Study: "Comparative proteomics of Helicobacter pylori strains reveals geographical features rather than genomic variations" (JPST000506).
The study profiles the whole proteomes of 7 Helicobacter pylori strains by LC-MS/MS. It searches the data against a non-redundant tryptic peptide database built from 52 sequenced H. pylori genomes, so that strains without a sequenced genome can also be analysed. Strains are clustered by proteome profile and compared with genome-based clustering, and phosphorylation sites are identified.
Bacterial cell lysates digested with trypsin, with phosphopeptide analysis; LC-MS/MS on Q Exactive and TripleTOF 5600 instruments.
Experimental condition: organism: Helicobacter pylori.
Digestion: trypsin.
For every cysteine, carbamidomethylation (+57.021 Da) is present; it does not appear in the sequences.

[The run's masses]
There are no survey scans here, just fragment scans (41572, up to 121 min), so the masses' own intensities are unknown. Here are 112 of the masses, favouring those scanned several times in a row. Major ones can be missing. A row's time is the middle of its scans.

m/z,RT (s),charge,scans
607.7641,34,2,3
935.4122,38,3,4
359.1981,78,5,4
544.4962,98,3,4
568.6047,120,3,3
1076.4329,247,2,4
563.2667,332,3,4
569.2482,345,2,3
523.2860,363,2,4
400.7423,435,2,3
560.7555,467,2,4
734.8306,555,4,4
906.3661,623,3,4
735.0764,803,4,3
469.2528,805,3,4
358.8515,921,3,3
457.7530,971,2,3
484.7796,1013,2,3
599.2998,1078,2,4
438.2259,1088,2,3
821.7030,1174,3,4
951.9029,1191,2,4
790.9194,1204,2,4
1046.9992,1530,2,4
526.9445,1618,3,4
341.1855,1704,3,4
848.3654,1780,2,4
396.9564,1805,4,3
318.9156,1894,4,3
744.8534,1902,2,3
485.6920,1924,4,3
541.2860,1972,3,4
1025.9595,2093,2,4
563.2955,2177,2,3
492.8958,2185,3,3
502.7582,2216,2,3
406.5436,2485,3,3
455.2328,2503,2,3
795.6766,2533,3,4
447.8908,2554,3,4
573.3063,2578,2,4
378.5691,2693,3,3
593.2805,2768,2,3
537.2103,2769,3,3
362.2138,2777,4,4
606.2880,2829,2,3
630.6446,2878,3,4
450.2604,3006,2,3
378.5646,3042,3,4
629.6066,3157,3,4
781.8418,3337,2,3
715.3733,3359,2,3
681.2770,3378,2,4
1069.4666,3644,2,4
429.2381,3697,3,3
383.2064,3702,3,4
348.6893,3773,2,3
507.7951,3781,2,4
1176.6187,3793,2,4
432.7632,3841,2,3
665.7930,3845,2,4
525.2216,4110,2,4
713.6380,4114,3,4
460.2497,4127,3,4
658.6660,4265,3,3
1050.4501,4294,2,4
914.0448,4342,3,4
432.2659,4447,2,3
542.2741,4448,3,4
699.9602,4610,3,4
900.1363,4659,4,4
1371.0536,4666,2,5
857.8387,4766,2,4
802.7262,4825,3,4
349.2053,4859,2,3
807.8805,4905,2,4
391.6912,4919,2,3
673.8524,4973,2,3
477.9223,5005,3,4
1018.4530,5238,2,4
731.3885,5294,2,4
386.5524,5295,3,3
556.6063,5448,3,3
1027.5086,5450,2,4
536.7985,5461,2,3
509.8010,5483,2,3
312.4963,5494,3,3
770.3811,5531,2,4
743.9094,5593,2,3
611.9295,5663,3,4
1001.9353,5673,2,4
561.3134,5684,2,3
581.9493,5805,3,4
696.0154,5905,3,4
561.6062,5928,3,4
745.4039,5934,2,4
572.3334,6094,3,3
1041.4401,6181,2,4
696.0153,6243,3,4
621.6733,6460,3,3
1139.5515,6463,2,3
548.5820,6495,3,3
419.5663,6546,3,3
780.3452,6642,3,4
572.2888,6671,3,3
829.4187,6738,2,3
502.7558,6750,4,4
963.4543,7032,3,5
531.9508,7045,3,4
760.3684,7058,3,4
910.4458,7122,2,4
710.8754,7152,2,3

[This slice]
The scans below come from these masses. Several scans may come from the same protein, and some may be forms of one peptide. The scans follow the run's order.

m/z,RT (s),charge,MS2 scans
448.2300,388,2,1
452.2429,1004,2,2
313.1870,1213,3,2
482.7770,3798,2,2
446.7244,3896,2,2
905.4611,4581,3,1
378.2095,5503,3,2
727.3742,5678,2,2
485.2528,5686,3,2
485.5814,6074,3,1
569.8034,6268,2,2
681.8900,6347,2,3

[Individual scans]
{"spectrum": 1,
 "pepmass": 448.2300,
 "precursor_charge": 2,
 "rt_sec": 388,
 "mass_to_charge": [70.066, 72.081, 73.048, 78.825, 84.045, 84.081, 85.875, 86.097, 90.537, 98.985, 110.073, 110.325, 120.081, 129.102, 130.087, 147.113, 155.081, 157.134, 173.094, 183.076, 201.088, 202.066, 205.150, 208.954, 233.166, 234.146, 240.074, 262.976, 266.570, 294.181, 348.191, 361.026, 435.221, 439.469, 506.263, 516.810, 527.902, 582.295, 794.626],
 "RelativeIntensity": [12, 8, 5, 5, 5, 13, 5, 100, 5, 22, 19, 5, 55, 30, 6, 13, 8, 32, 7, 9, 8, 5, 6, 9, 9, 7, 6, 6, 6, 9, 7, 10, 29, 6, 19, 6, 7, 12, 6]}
Sequence: EALFSNSK [0.99]
Source protein: Uncharacterized protein (B0X41_04690, A0AB36KD79)
Interpreted peaks: {"imm E-H2O": 84.045, "imm K-NH3": 84.081, "imm L/I": 86.097, "imm F": 120.081, "y1-H2O": 129.102, "y1-NH3": 130.087, "y1": 147.113, "a2": 173.094, "b2-H2O": 183.076, "b2": 201.088, "y2": 234.146, "y3": 348.191, "y4": 435.221, "y5": 582.295}

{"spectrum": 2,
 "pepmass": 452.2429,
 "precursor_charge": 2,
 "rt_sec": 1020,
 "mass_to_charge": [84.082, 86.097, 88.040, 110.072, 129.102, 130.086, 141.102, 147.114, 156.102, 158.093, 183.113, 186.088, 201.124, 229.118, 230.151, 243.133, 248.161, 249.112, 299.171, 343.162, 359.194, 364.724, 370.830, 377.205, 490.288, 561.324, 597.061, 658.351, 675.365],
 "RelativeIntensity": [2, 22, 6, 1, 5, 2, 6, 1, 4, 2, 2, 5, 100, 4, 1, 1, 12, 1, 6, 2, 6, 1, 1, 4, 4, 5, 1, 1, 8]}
Sequence: DINALETK [0.99]
Source protein: DUF4006 family protein (BB451_02590, A0AB73HK52)
Interpreted peaks: {"imm K-NH3": 84.082, "imm L/I": 86.097, "a1": 88.040, "y1-H2O": 129.102, "y1-NH3": 130.086, "y1": 147.114, "internal NA-CO": 158.093, "internal NA": 186.088, "a2": 201.124, "b2": 229.118, "y2-H2O": 230.151, "internal LE": 243.133, "y2": 248.161, "internal INA": 299.171, "b3": 343.162, "y3-H2O": 359.194, "y3": 377.205, "y4": 490.288, "y5": 561.324, "y6": 675.365}

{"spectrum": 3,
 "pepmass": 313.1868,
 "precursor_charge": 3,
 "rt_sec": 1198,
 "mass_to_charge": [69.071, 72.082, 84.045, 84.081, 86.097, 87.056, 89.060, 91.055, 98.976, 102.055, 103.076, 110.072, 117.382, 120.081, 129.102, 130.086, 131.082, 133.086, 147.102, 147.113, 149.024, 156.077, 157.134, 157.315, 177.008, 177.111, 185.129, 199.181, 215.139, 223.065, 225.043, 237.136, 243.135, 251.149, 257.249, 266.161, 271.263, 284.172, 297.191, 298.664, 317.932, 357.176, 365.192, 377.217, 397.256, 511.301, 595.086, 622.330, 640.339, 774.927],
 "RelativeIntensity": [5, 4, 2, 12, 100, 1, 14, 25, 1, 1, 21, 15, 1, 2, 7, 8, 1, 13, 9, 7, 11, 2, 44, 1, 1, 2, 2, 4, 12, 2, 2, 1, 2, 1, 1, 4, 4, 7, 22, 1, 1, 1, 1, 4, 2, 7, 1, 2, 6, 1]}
Sequence: AILENLHK [0.99]
Source protein: Uncharacterized protein (B0X41_04690, A0AB36KD79)
Interpreted peaks: {"imm E-H2O": 84.045, "imm K-NH3": 84.081, "imm L/I": 86.097, "imm N": 87.056, "imm E": 102.055, "imm H": 110.072, "y1-H2O": 129.102, "y1-NH3": 130.086, "y1": 147.113, "a2": 157.134, "b2": 185.129, "internal LE-CO": 215.139, "internal LE": 243.135, "internal LH": 251.149, "y2-H2O": 266.161, "y2": 284.172, "internal LEN": 357.176, "internal NLH": 365.192, "y6 2+": 377.217, "y3": 397.256, "y4": 511.301, "y5-H2O": 622.330, "y5": 640.339}

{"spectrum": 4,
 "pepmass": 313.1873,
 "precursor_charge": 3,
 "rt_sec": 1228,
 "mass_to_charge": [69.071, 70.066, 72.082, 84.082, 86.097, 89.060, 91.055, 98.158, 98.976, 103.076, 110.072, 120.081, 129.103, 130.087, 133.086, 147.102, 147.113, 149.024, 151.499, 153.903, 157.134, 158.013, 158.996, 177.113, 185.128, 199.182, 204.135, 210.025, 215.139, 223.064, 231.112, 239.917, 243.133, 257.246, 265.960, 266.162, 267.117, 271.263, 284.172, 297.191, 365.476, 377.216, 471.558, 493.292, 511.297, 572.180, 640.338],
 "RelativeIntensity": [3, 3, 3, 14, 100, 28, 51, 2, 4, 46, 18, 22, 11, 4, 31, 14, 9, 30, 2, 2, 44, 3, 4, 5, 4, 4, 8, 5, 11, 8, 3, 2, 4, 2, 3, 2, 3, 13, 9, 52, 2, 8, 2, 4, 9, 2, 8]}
Same precursor as scan 3. Shared peaks include that scan's b2, y1, y2, y4, y5 and y6 2+.
Sequence: AILENLHK [0.99]
Source protein: Uncharacterized protein (B0X41_04690, A0AB36KD79)
Interpreted peaks: {"imm K-NH3": 84.082, "imm L/I": 86.097, "imm H": 110.072, "y1-H2O": 129.103, "y1-NH3": 130.087, "y1": 147.113, "a2": 157.134, "b2": 185.128, "y2-H2O": 266.162, "y2": 284.172, "y6 2+": 377.216, "y4-H2O": 493.292, "y4": 511.297, "y5": 640.338}

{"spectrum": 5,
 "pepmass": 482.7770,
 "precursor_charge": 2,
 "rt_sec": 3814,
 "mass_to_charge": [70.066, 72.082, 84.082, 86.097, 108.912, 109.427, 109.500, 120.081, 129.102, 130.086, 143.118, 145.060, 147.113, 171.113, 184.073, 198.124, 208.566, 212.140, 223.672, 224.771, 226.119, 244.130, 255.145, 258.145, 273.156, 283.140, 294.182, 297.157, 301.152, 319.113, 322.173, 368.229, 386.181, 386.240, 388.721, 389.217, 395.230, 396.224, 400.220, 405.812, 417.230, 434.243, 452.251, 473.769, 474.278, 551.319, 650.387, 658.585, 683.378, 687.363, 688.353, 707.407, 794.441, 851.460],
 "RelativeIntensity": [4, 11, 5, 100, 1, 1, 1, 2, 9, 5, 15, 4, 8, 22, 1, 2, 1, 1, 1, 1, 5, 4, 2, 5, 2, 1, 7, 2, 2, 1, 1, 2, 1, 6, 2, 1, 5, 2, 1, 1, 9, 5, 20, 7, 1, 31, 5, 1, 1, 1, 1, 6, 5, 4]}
Sequence: LGSGVVGTFK [0.99]
Source protein: Large ribosomal subunit protein bL9 (rplI, A0AAX0RHP9)
Interpreted peaks: {"imm V": 72.082, "imm K-NH3": 84.082, "imm L/I": 86.097, "imm F": 120.081, "y1-H2O": 129.102, "y1-NH3": 130.086, "a2": 143.118, "internal GS": 145.060, "y1": 147.113, "b2": 171.113, "internal SGV-H2O": 226.119, "internal SGV": 244.130, "b3": 258.145, "y2": 294.182, "b4-H2O": 297.157, "internal GSGV": 301.152, "y8-H2O 2+": 388.721, "y3": 395.230, "b5-H2O": 396.224, "y9-H2O 2+": 417.230, "y4-H2O": 434.243, "y4": 452.251, "p-H2O 2+": 473.769, "y5": 551.319, "y6": 650.387, "y7": 707.407, "y8": 794.441, "y9": 851.460}

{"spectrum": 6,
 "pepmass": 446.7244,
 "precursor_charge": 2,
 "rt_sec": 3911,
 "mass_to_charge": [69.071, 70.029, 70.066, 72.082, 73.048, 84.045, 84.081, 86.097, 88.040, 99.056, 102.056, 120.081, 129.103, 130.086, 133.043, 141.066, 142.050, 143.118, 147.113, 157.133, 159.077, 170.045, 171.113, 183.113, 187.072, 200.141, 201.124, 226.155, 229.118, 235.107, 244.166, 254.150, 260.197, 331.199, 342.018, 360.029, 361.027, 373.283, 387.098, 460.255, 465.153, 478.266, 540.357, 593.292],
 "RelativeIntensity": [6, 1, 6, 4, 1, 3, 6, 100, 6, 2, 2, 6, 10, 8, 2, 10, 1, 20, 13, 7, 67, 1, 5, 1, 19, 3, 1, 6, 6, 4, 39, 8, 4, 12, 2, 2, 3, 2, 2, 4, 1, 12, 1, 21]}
Sequence: DAIDFSPK [0.99]
Source protein: Uncharacterized protein (B0X41_04690, A0AB36KD79)
Interpreted peaks: {"imm P": 70.066, "imm K-NH3": 84.081, "imm L/I": 86.097, "a1": 88.040, "imm F": 120.081, "y1-H2O": 129.103, "y1-NH3": 130.086, "y1": 147.113, "a2": 159.077, "b2": 187.072, "internal ID-CO": 201.124, "y2-H2O": 226.155, "internal ID": 229.118, "internal FS": 235.107, "y2": 244.166, "y3": 331.199, "y4-H2O": 460.255, "y4": 478.266, "y5": 593.292}

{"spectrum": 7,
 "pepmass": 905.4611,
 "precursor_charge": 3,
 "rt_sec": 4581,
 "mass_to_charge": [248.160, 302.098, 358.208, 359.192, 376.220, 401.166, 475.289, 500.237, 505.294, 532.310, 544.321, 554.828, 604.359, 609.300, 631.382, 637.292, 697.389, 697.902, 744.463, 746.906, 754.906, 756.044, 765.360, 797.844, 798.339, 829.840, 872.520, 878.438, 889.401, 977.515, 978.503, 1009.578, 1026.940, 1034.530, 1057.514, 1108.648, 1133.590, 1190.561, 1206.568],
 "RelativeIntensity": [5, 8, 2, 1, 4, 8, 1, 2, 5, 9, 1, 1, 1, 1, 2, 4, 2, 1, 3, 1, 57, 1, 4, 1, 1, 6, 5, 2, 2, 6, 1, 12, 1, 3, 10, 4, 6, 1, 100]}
Sequence: no reliable match

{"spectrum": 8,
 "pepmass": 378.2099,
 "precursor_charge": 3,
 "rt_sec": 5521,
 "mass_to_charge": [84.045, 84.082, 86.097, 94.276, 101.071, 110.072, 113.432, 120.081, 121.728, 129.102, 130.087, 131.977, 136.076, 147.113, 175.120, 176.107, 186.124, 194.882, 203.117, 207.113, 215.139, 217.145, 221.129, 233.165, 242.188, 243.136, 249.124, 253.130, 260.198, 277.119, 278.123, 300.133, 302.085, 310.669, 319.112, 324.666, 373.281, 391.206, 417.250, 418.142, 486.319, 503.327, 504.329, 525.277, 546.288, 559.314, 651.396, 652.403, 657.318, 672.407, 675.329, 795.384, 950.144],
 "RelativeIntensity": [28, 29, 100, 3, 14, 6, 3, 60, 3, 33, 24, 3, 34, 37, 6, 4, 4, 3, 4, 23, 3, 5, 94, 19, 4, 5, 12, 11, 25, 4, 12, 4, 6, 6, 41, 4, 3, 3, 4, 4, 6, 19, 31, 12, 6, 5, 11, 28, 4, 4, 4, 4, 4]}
Sequence: none found

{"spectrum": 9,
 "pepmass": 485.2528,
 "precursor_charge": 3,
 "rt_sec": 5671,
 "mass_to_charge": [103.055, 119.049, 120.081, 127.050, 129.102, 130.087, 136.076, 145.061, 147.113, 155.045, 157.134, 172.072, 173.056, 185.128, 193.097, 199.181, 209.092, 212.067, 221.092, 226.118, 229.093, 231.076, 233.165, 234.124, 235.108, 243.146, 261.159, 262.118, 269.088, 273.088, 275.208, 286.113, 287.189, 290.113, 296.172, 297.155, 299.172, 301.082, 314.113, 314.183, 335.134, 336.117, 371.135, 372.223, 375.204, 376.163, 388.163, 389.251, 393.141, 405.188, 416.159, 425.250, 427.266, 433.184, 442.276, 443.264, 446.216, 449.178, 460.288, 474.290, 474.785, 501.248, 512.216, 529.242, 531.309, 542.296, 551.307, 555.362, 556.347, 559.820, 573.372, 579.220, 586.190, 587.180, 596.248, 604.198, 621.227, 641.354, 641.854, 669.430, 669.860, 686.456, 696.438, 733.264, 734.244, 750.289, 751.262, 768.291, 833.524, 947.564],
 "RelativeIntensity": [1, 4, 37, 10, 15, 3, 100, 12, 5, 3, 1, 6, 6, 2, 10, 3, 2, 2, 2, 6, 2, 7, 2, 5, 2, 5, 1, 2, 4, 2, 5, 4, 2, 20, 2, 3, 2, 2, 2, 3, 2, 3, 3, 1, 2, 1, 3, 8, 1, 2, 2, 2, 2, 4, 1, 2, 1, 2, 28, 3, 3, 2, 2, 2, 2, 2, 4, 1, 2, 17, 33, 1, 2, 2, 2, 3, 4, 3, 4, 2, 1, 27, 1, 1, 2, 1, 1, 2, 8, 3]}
Sequence: DGYGNNFLIANKK [0.99]
Source protein: Large ribosomal subunit protein bL9 (rplI, A0AAX0RHP9)
Interpreted peaks: {"imm F": 120.081, "y1-H2O": 129.102, "y1-NH3": 130.087, "imm Y": 136.076, "a2": 145.061, "y1": 147.113, "b2-H2O": 155.045, "internal IA-CO": 157.134, "internal GN": 172.072, "b2": 173.056, "internal IA": 185.128, "internal GY-CO": 193.097, "internal GY": 221.092, "internal NN": 229.093, "internal FL-CO": 233.165, "internal NF-CO": 234.124, "internal NK": 243.146, "internal FL": 261.159, "internal NF": 262.118, "y2": 275.208, "internal GNN": 286.113, "y5 2+": 287.189, "internal IAN": 299.172, "internal ANK": 314.183, "internal YGN": 335.134, "b3": 336.117, "y3-NH3": 372.223, "internal NFL": 375.204, "internal NNF": 376.163, "y3": 389.251, "b4": 393.141, "internal IANK": 427.266, "internal GNNF": 433.184, "y4-H2O": 442.276, "y4-NH3": 443.264, "internal YGNN": 449.178, "y4": 460.288, "y8 2+": 474.290, "y9 2+": 531.309, "y10-NH3 2+": 551.307, "y5-NH3": 556.347, "y10 2+": 559.820, "y5": 573.372, "b6-NH3": 604.198, "b6": 621.227, "y11 2+": 641.354, "y11 2+ iso1": 641.854, "y6-NH3": 669.430, "y12 2+": 669.860, "y6": 686.456, "b7-H2O": 750.289, "b7-NH3": 751.262, "b7": 768.291, "y7": 833.524, "y8": 947.564}

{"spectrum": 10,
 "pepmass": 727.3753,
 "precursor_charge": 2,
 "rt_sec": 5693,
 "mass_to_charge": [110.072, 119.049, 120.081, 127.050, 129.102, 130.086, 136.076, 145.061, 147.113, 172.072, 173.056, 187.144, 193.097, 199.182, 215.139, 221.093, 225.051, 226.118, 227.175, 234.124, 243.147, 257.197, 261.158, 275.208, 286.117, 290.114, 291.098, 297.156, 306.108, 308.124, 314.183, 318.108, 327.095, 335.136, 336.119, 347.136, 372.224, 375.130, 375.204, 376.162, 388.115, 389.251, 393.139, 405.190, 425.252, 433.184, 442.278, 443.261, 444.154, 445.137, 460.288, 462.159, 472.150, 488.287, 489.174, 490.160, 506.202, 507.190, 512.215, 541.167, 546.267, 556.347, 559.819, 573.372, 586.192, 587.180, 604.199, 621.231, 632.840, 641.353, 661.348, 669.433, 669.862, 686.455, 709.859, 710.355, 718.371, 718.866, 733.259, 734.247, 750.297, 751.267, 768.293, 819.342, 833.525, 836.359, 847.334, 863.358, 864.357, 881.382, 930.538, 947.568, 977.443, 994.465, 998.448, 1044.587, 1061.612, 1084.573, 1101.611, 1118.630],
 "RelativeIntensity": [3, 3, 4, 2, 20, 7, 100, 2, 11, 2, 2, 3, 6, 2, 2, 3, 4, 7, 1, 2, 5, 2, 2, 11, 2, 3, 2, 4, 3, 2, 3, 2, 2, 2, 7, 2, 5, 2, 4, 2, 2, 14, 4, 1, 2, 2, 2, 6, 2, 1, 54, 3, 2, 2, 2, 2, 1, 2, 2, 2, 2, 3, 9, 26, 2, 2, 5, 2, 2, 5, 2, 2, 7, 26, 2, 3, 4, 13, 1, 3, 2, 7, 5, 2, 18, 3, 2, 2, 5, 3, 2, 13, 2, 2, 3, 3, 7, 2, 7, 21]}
Same neutral mass as scan 9, in a different charge state and at about the same time. Shared peaks include that scan's y4, y5, y6, y7, y8, y10 2+, y11 2+ and y12 2+.
Sequence: DGYGNNFLIANKK [0.99]
Source protein: Large ribosomal subunit protein bL9 (rplI, A0AAX0RHP9)
Interpreted peaks: {"imm F": 120.081, "y1-H2O": 129.102, "y1-NH3": 130.086, "imm Y": 136.076, "a2": 145.061, "y1": 147.113, "internal GN": 172.072, "b2": 173.056, "internal GY-CO": 193.097, "internal LI-CO": 199.182, "internal GY": 221.093, "internal LI": 227.175, "internal NK": 243.147, "y2-H2O": 257.197, "internal FL": 261.158, "y2": 275.208, "internal GNN": 286.117, "a3": 308.124, "internal ANK": 314.183, "b3-H2O": 318.108, "internal YGN": 335.136, "b3": 336.119, "y3-NH3": 372.224, "b4-H2O": 375.130, "internal NFL": 375.204, "internal NNF": 376.162, "y3": 389.251, "b4": 393.139, "internal GNNF": 433.184, "y4-H2O": 442.278, "y4-NH3": 443.261, "y4": 460.288, "internal NFLI": 488.287, "b5-H2O": 489.174, "b5-NH3": 490.160, "y5-NH3": 556.347, "y10 2+": 559.819, "y5": 573.372, "b6-NH3": 604.199, "b6": 621.231, "y11-NH3 2+": 632.840, "y11 2+": 641.353, "y12-NH3 2+": 661.348, "y6-NH3": 669.433, "y12 2+": 669.862, "y6": 686.455, "p-H2O 2+": 718.371, "p-NH3 2+": 718.866, "b7-NH3": 751.267, "b7": 768.293, "y7": 833.525, "b8-NH3": 864.357, "b8": 881.382, "y8-NH3": 930.538, "y8": 947.568, "b9-NH3": 977.443, "b9": 994.465, "y9-NH3": 1044.587, "y9": 1061.612, "y10-NH3": 1101.611, "y10": 1118.630}

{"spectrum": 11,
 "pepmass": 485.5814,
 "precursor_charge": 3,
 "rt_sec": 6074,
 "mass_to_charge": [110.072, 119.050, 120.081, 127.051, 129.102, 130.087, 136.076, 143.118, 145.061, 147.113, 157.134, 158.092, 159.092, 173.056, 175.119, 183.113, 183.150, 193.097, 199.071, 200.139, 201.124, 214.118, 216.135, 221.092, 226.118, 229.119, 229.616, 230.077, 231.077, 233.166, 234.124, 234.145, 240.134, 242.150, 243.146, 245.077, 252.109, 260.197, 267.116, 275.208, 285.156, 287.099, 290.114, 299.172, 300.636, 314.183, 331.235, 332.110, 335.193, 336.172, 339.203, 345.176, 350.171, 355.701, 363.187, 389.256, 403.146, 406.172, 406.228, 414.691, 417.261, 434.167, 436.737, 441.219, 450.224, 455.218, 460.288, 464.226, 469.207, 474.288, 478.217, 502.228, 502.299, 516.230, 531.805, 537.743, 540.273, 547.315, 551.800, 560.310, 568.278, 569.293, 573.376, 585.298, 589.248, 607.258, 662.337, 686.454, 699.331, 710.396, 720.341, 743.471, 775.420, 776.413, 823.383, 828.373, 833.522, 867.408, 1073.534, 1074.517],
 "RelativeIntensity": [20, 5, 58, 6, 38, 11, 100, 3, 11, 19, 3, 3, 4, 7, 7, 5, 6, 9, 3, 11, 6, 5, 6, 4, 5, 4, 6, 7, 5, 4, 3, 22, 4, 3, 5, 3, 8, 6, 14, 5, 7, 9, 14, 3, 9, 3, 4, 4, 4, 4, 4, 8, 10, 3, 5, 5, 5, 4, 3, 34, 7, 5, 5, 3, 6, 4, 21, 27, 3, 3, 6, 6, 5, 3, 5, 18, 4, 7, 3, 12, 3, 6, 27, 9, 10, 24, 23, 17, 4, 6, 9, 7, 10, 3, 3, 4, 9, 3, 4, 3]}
Relative to scan 9, this peptide measures about 0.99 Da heavier. Recurring here: scan 9's y1, y2, y3, y4, y5, y6, y7 and y8 2+. Shifted by that mass, divided by the ion's charge: scan 9's y9 2+ to 531.805, y10 2+ to 560.310.
Sequence: DGYGN(+0.98)NFLIANKK [0.85]; DGYGNN(+0.98)FLIANKK [0.10]
The fragments leave the site open.
Source protein: Large ribosomal subunit protein bL9 (rplI, A0AAX0RHP9)
Interpreted peaks, taking the likeliest candidate: {"imm F": 120.081, "y1-H2O": 129.102, "y1-NH3": 130.087, "imm Y": 136.076, "a2": 145.061, "y1": 147.113, "b2": 173.056, "y2": 275.208, "internal GN(+0.98)N": 287.099, "internal IAN": 299.172, "internal ANK": 314.183, "y3": 389.256, "y7 2+": 417.261, "internal GN(+0.98)NF": 434.167, "y4": 460.288, "y8 2+": 474.288, "y9 2+": 531.805, "y10-NH3 2+": 551.800, "y10 2+": 560.310, "y5": 573.376, "y6": 686.454, "y7": 833.522}

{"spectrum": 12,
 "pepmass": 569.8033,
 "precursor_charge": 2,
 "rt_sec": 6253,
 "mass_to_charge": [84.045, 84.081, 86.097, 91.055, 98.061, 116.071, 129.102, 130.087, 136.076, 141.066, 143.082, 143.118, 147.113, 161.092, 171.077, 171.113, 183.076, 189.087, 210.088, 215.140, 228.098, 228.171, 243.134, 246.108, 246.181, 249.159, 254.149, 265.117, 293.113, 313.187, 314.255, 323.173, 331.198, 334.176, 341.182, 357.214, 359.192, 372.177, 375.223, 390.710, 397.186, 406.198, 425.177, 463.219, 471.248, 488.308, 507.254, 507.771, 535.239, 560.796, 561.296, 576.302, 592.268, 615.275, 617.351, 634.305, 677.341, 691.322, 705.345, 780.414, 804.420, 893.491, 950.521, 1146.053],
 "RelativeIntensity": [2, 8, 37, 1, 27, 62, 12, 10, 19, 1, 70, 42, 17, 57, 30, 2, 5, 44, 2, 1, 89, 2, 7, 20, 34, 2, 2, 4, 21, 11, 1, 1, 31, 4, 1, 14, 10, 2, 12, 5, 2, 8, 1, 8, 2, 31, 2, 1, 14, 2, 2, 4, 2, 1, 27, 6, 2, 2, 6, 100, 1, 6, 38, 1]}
Sequence: STGIYEIEVK [0.99]
Source protein: Large ribosomal subunit protein bL9 (rplI, A0AAX0RHP9)
Interpreted peaks: {"imm E-H2O": 84.045, "imm K-NH3": 84.081, "imm L/I": 86.097, "y1-H2O": 129.102, "y1-NH3": 130.087, "imm Y": 136.076, "internal GI-CO": 143.118, "y1": 147.113, "a2": 161.092, "b2-H2O": 171.077, "internal GI": 171.113, "b2": 189.087, "internal EI-CO": 215.140, "b3-H2O": 228.098, "y2-H2O": 228.171, "internal EI": 243.134, "b3": 246.108, "y2": 246.181, "internal YE-CO": 265.117, "internal YE": 293.113, "a4": 331.198, "internal GIY": 334.176, "b4-H2O": 341.182, "y3-H2O": 357.214, "b4": 359.192, "internal EIE": 372.177, "y3": 375.223, "y6 2+": 390.710, "internal IYE": 406.198, "internal GIYE": 463.219, "internal EIEV": 471.248, "y4": 488.308, "internal YEIE": 535.239, "p-H2O 2+": 560.796, "p-H2O 2+ iso1": 561.296, "y5": 617.351, "y6": 780.414, "y7": 893.491, "y8": 950.521}

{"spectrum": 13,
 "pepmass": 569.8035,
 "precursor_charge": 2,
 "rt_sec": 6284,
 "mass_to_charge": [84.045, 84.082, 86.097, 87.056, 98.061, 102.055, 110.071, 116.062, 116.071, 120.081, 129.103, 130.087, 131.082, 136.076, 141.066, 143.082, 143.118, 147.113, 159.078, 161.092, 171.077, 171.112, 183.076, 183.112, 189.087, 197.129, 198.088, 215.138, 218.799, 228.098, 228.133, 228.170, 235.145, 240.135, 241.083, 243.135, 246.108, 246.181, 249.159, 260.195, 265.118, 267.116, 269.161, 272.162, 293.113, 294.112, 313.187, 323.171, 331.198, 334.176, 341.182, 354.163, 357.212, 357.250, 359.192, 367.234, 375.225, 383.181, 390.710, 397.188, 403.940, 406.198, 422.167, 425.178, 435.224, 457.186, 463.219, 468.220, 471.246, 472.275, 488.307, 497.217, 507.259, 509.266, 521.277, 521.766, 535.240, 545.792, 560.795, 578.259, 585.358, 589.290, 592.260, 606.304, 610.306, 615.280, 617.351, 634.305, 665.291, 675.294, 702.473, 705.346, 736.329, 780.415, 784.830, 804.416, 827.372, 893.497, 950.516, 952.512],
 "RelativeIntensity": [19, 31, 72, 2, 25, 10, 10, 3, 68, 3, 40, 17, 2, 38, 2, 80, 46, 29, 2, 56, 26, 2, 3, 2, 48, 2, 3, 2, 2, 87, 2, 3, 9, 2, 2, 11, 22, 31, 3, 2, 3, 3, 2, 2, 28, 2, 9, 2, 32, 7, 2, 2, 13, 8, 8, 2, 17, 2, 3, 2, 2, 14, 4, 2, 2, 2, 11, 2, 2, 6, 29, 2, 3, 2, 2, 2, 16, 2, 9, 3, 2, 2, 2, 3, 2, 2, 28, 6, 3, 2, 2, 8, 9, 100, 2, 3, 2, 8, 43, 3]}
Same precursor as scan 12. Recurring here: scan 12's y2, y3, y4, y5, y6, y6 2+, y7 and y8.
Sequence: STGIYEIEVK [0.99]
Source protein: Large ribosomal subunit protein bL9 (rplI, A0AAX0RHP9)
Interpreted peaks: {"imm E-H2O": 84.045, "imm K-NH3": 84.082, "imm L/I": 86.097, "imm E": 102.055, "y1-H2O": 129.103, "y1-NH3": 130.087, "internal TG-CO": 131.082, "imm Y": 136.076, "internal TG-H2O": 141.066, "internal GI-CO": 143.118, "y1": 147.113, "internal TG": 159.078, "a2": 161.092, "b2-H2O": 171.077, "internal GI": 171.112, "b2": 189.087, "internal EI-CO": 215.138, "b3-H2O": 228.098, "y2-H2O": 228.170, "internal EI": 243.135, "b3": 246.108, "y2": 246.181, "internal YE-CO": 265.118, "internal TGI": 272.162, "internal YE": 293.113, "a4": 331.198, "internal GIY": 334.176, "b4-H2O": 341.182, "y3-H2O": 357.212, "b4": 359.192, "y3": 375.225, "y6 2+": 390.710, "internal IYE": 406.198, "internal TGIY": 435.224, "internal GIYE": 463.219, "internal EIEV": 471.246, "y4": 488.307, "internal YEIE": 535.240, "p-H2O 2+": 560.795, "y5": 617.351, "y6": 780.415, "y7": 893.497, "y8": 950.516}

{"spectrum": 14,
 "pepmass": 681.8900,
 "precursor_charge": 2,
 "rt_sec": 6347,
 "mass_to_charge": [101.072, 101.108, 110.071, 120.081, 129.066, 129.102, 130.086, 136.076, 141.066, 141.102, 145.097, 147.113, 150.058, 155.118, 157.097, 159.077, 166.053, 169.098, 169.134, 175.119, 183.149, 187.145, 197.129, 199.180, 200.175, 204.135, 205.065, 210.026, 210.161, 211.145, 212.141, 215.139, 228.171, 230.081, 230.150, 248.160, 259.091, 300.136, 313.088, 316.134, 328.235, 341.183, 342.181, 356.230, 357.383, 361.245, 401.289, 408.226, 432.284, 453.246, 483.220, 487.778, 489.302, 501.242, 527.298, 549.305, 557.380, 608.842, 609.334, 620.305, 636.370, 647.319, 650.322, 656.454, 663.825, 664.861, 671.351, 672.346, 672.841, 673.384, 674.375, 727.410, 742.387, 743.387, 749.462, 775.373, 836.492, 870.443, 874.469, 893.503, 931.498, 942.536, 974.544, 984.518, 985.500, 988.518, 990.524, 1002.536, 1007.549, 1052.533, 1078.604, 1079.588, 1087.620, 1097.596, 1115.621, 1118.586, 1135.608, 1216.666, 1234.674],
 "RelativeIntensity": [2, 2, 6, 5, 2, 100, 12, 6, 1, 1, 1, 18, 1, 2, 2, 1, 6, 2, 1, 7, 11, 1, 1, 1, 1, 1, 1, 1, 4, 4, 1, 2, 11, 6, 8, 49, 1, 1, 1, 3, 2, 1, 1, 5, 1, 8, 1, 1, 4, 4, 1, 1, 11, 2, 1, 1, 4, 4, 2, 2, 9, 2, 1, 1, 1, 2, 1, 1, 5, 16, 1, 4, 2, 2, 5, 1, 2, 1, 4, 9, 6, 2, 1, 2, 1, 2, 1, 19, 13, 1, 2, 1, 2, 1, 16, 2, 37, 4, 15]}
Sequence: KVGANGSLFGAITK [0.99]
Source protein: Large ribosomal subunit protein bL9 (rplI, A0AAX0RHP9)
Interpreted peaks: {"internal GA-CO": 101.072, "a1": 101.108, "imm F": 120.081, "internal GA": 129.066, "y1-H2O": 129.102, "y1-NH3": 130.086, "y1": 147.113, "internal VG": 157.097, "internal IT-CO": 187.145, "internal IT-H2O": 197.129, "a2": 200.175, "b2-H2O": 210.161, "b2-NH3": 211.145, "internal IT": 215.139, "b2": 228.171, "y2-H2O": 230.150, "y2": 248.160, "a4": 328.235, "b4": 356.230, "y3": 361.245, "y4": 432.284, "b5-NH3": 453.246, "y5": 489.302, "b6": 527.298, "b12-H2O 2+": 549.305, "b13 2+": 608.842, "y13-NH3 2+": 609.334, "y6": 636.370, "p-NH3 2+": 673.384, "b8": 727.410, "y7": 749.462, "y8": 836.492, "b9": 874.469, "y9": 893.503, "b10": 931.498, "a11": 974.544, "b11-H2O": 984.518, "b11-NH3": 985.500, "y10-NH3": 990.524, "b11": 1002.536, "y10": 1007.549, "y11": 1078.604, "a12": 1087.620, "b12-H2O": 1097.596, "b12": 1115.621, "y12-NH3": 1118.586, "y12": 1135.608, "b13": 1216.666, "y13": 1234.674}

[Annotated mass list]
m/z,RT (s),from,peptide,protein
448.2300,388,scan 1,EALFSNSK,Uncharacterized protein (A0AB36KD79)
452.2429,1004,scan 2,DINALETK,DUF4006 family protein (A0AB73HK52)
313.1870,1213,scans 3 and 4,AILENLHK,Uncharacterized protein (A0AB36KD79)
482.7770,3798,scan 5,LGSGVVGTFK,rplI
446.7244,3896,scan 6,DAIDFSPK,Uncharacterized protein (A0AB36KD79)
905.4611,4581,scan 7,no label,-
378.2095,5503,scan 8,no label,-
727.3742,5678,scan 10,DGYGNNFLIANKK,rplI
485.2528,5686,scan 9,DGYGNNFLIANKK,rplI
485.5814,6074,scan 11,DGYGN(+0.98)NFLIANKK (site uncertain),rplI
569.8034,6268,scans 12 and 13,STGIYEIEVK,rplI
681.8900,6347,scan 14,KVGANGSLFGAITK,rplI

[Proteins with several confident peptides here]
- Scans 1, 3, 4 and 6: 3 peptides of Uncharacterized protein (B0X41_04690, A0AB36KD79). These scans cover residues 34-41, 145-152 and 155-162 of its 163 residues.
- Scans 5, 9, 10, 11, 12, 13 and 14: 4 peptides of Large ribosomal subunit protein bL9 (rplI, A0AAX0RHP9). These scans cover residues 23-35, 82-95 and 124-143 of its 149 residues.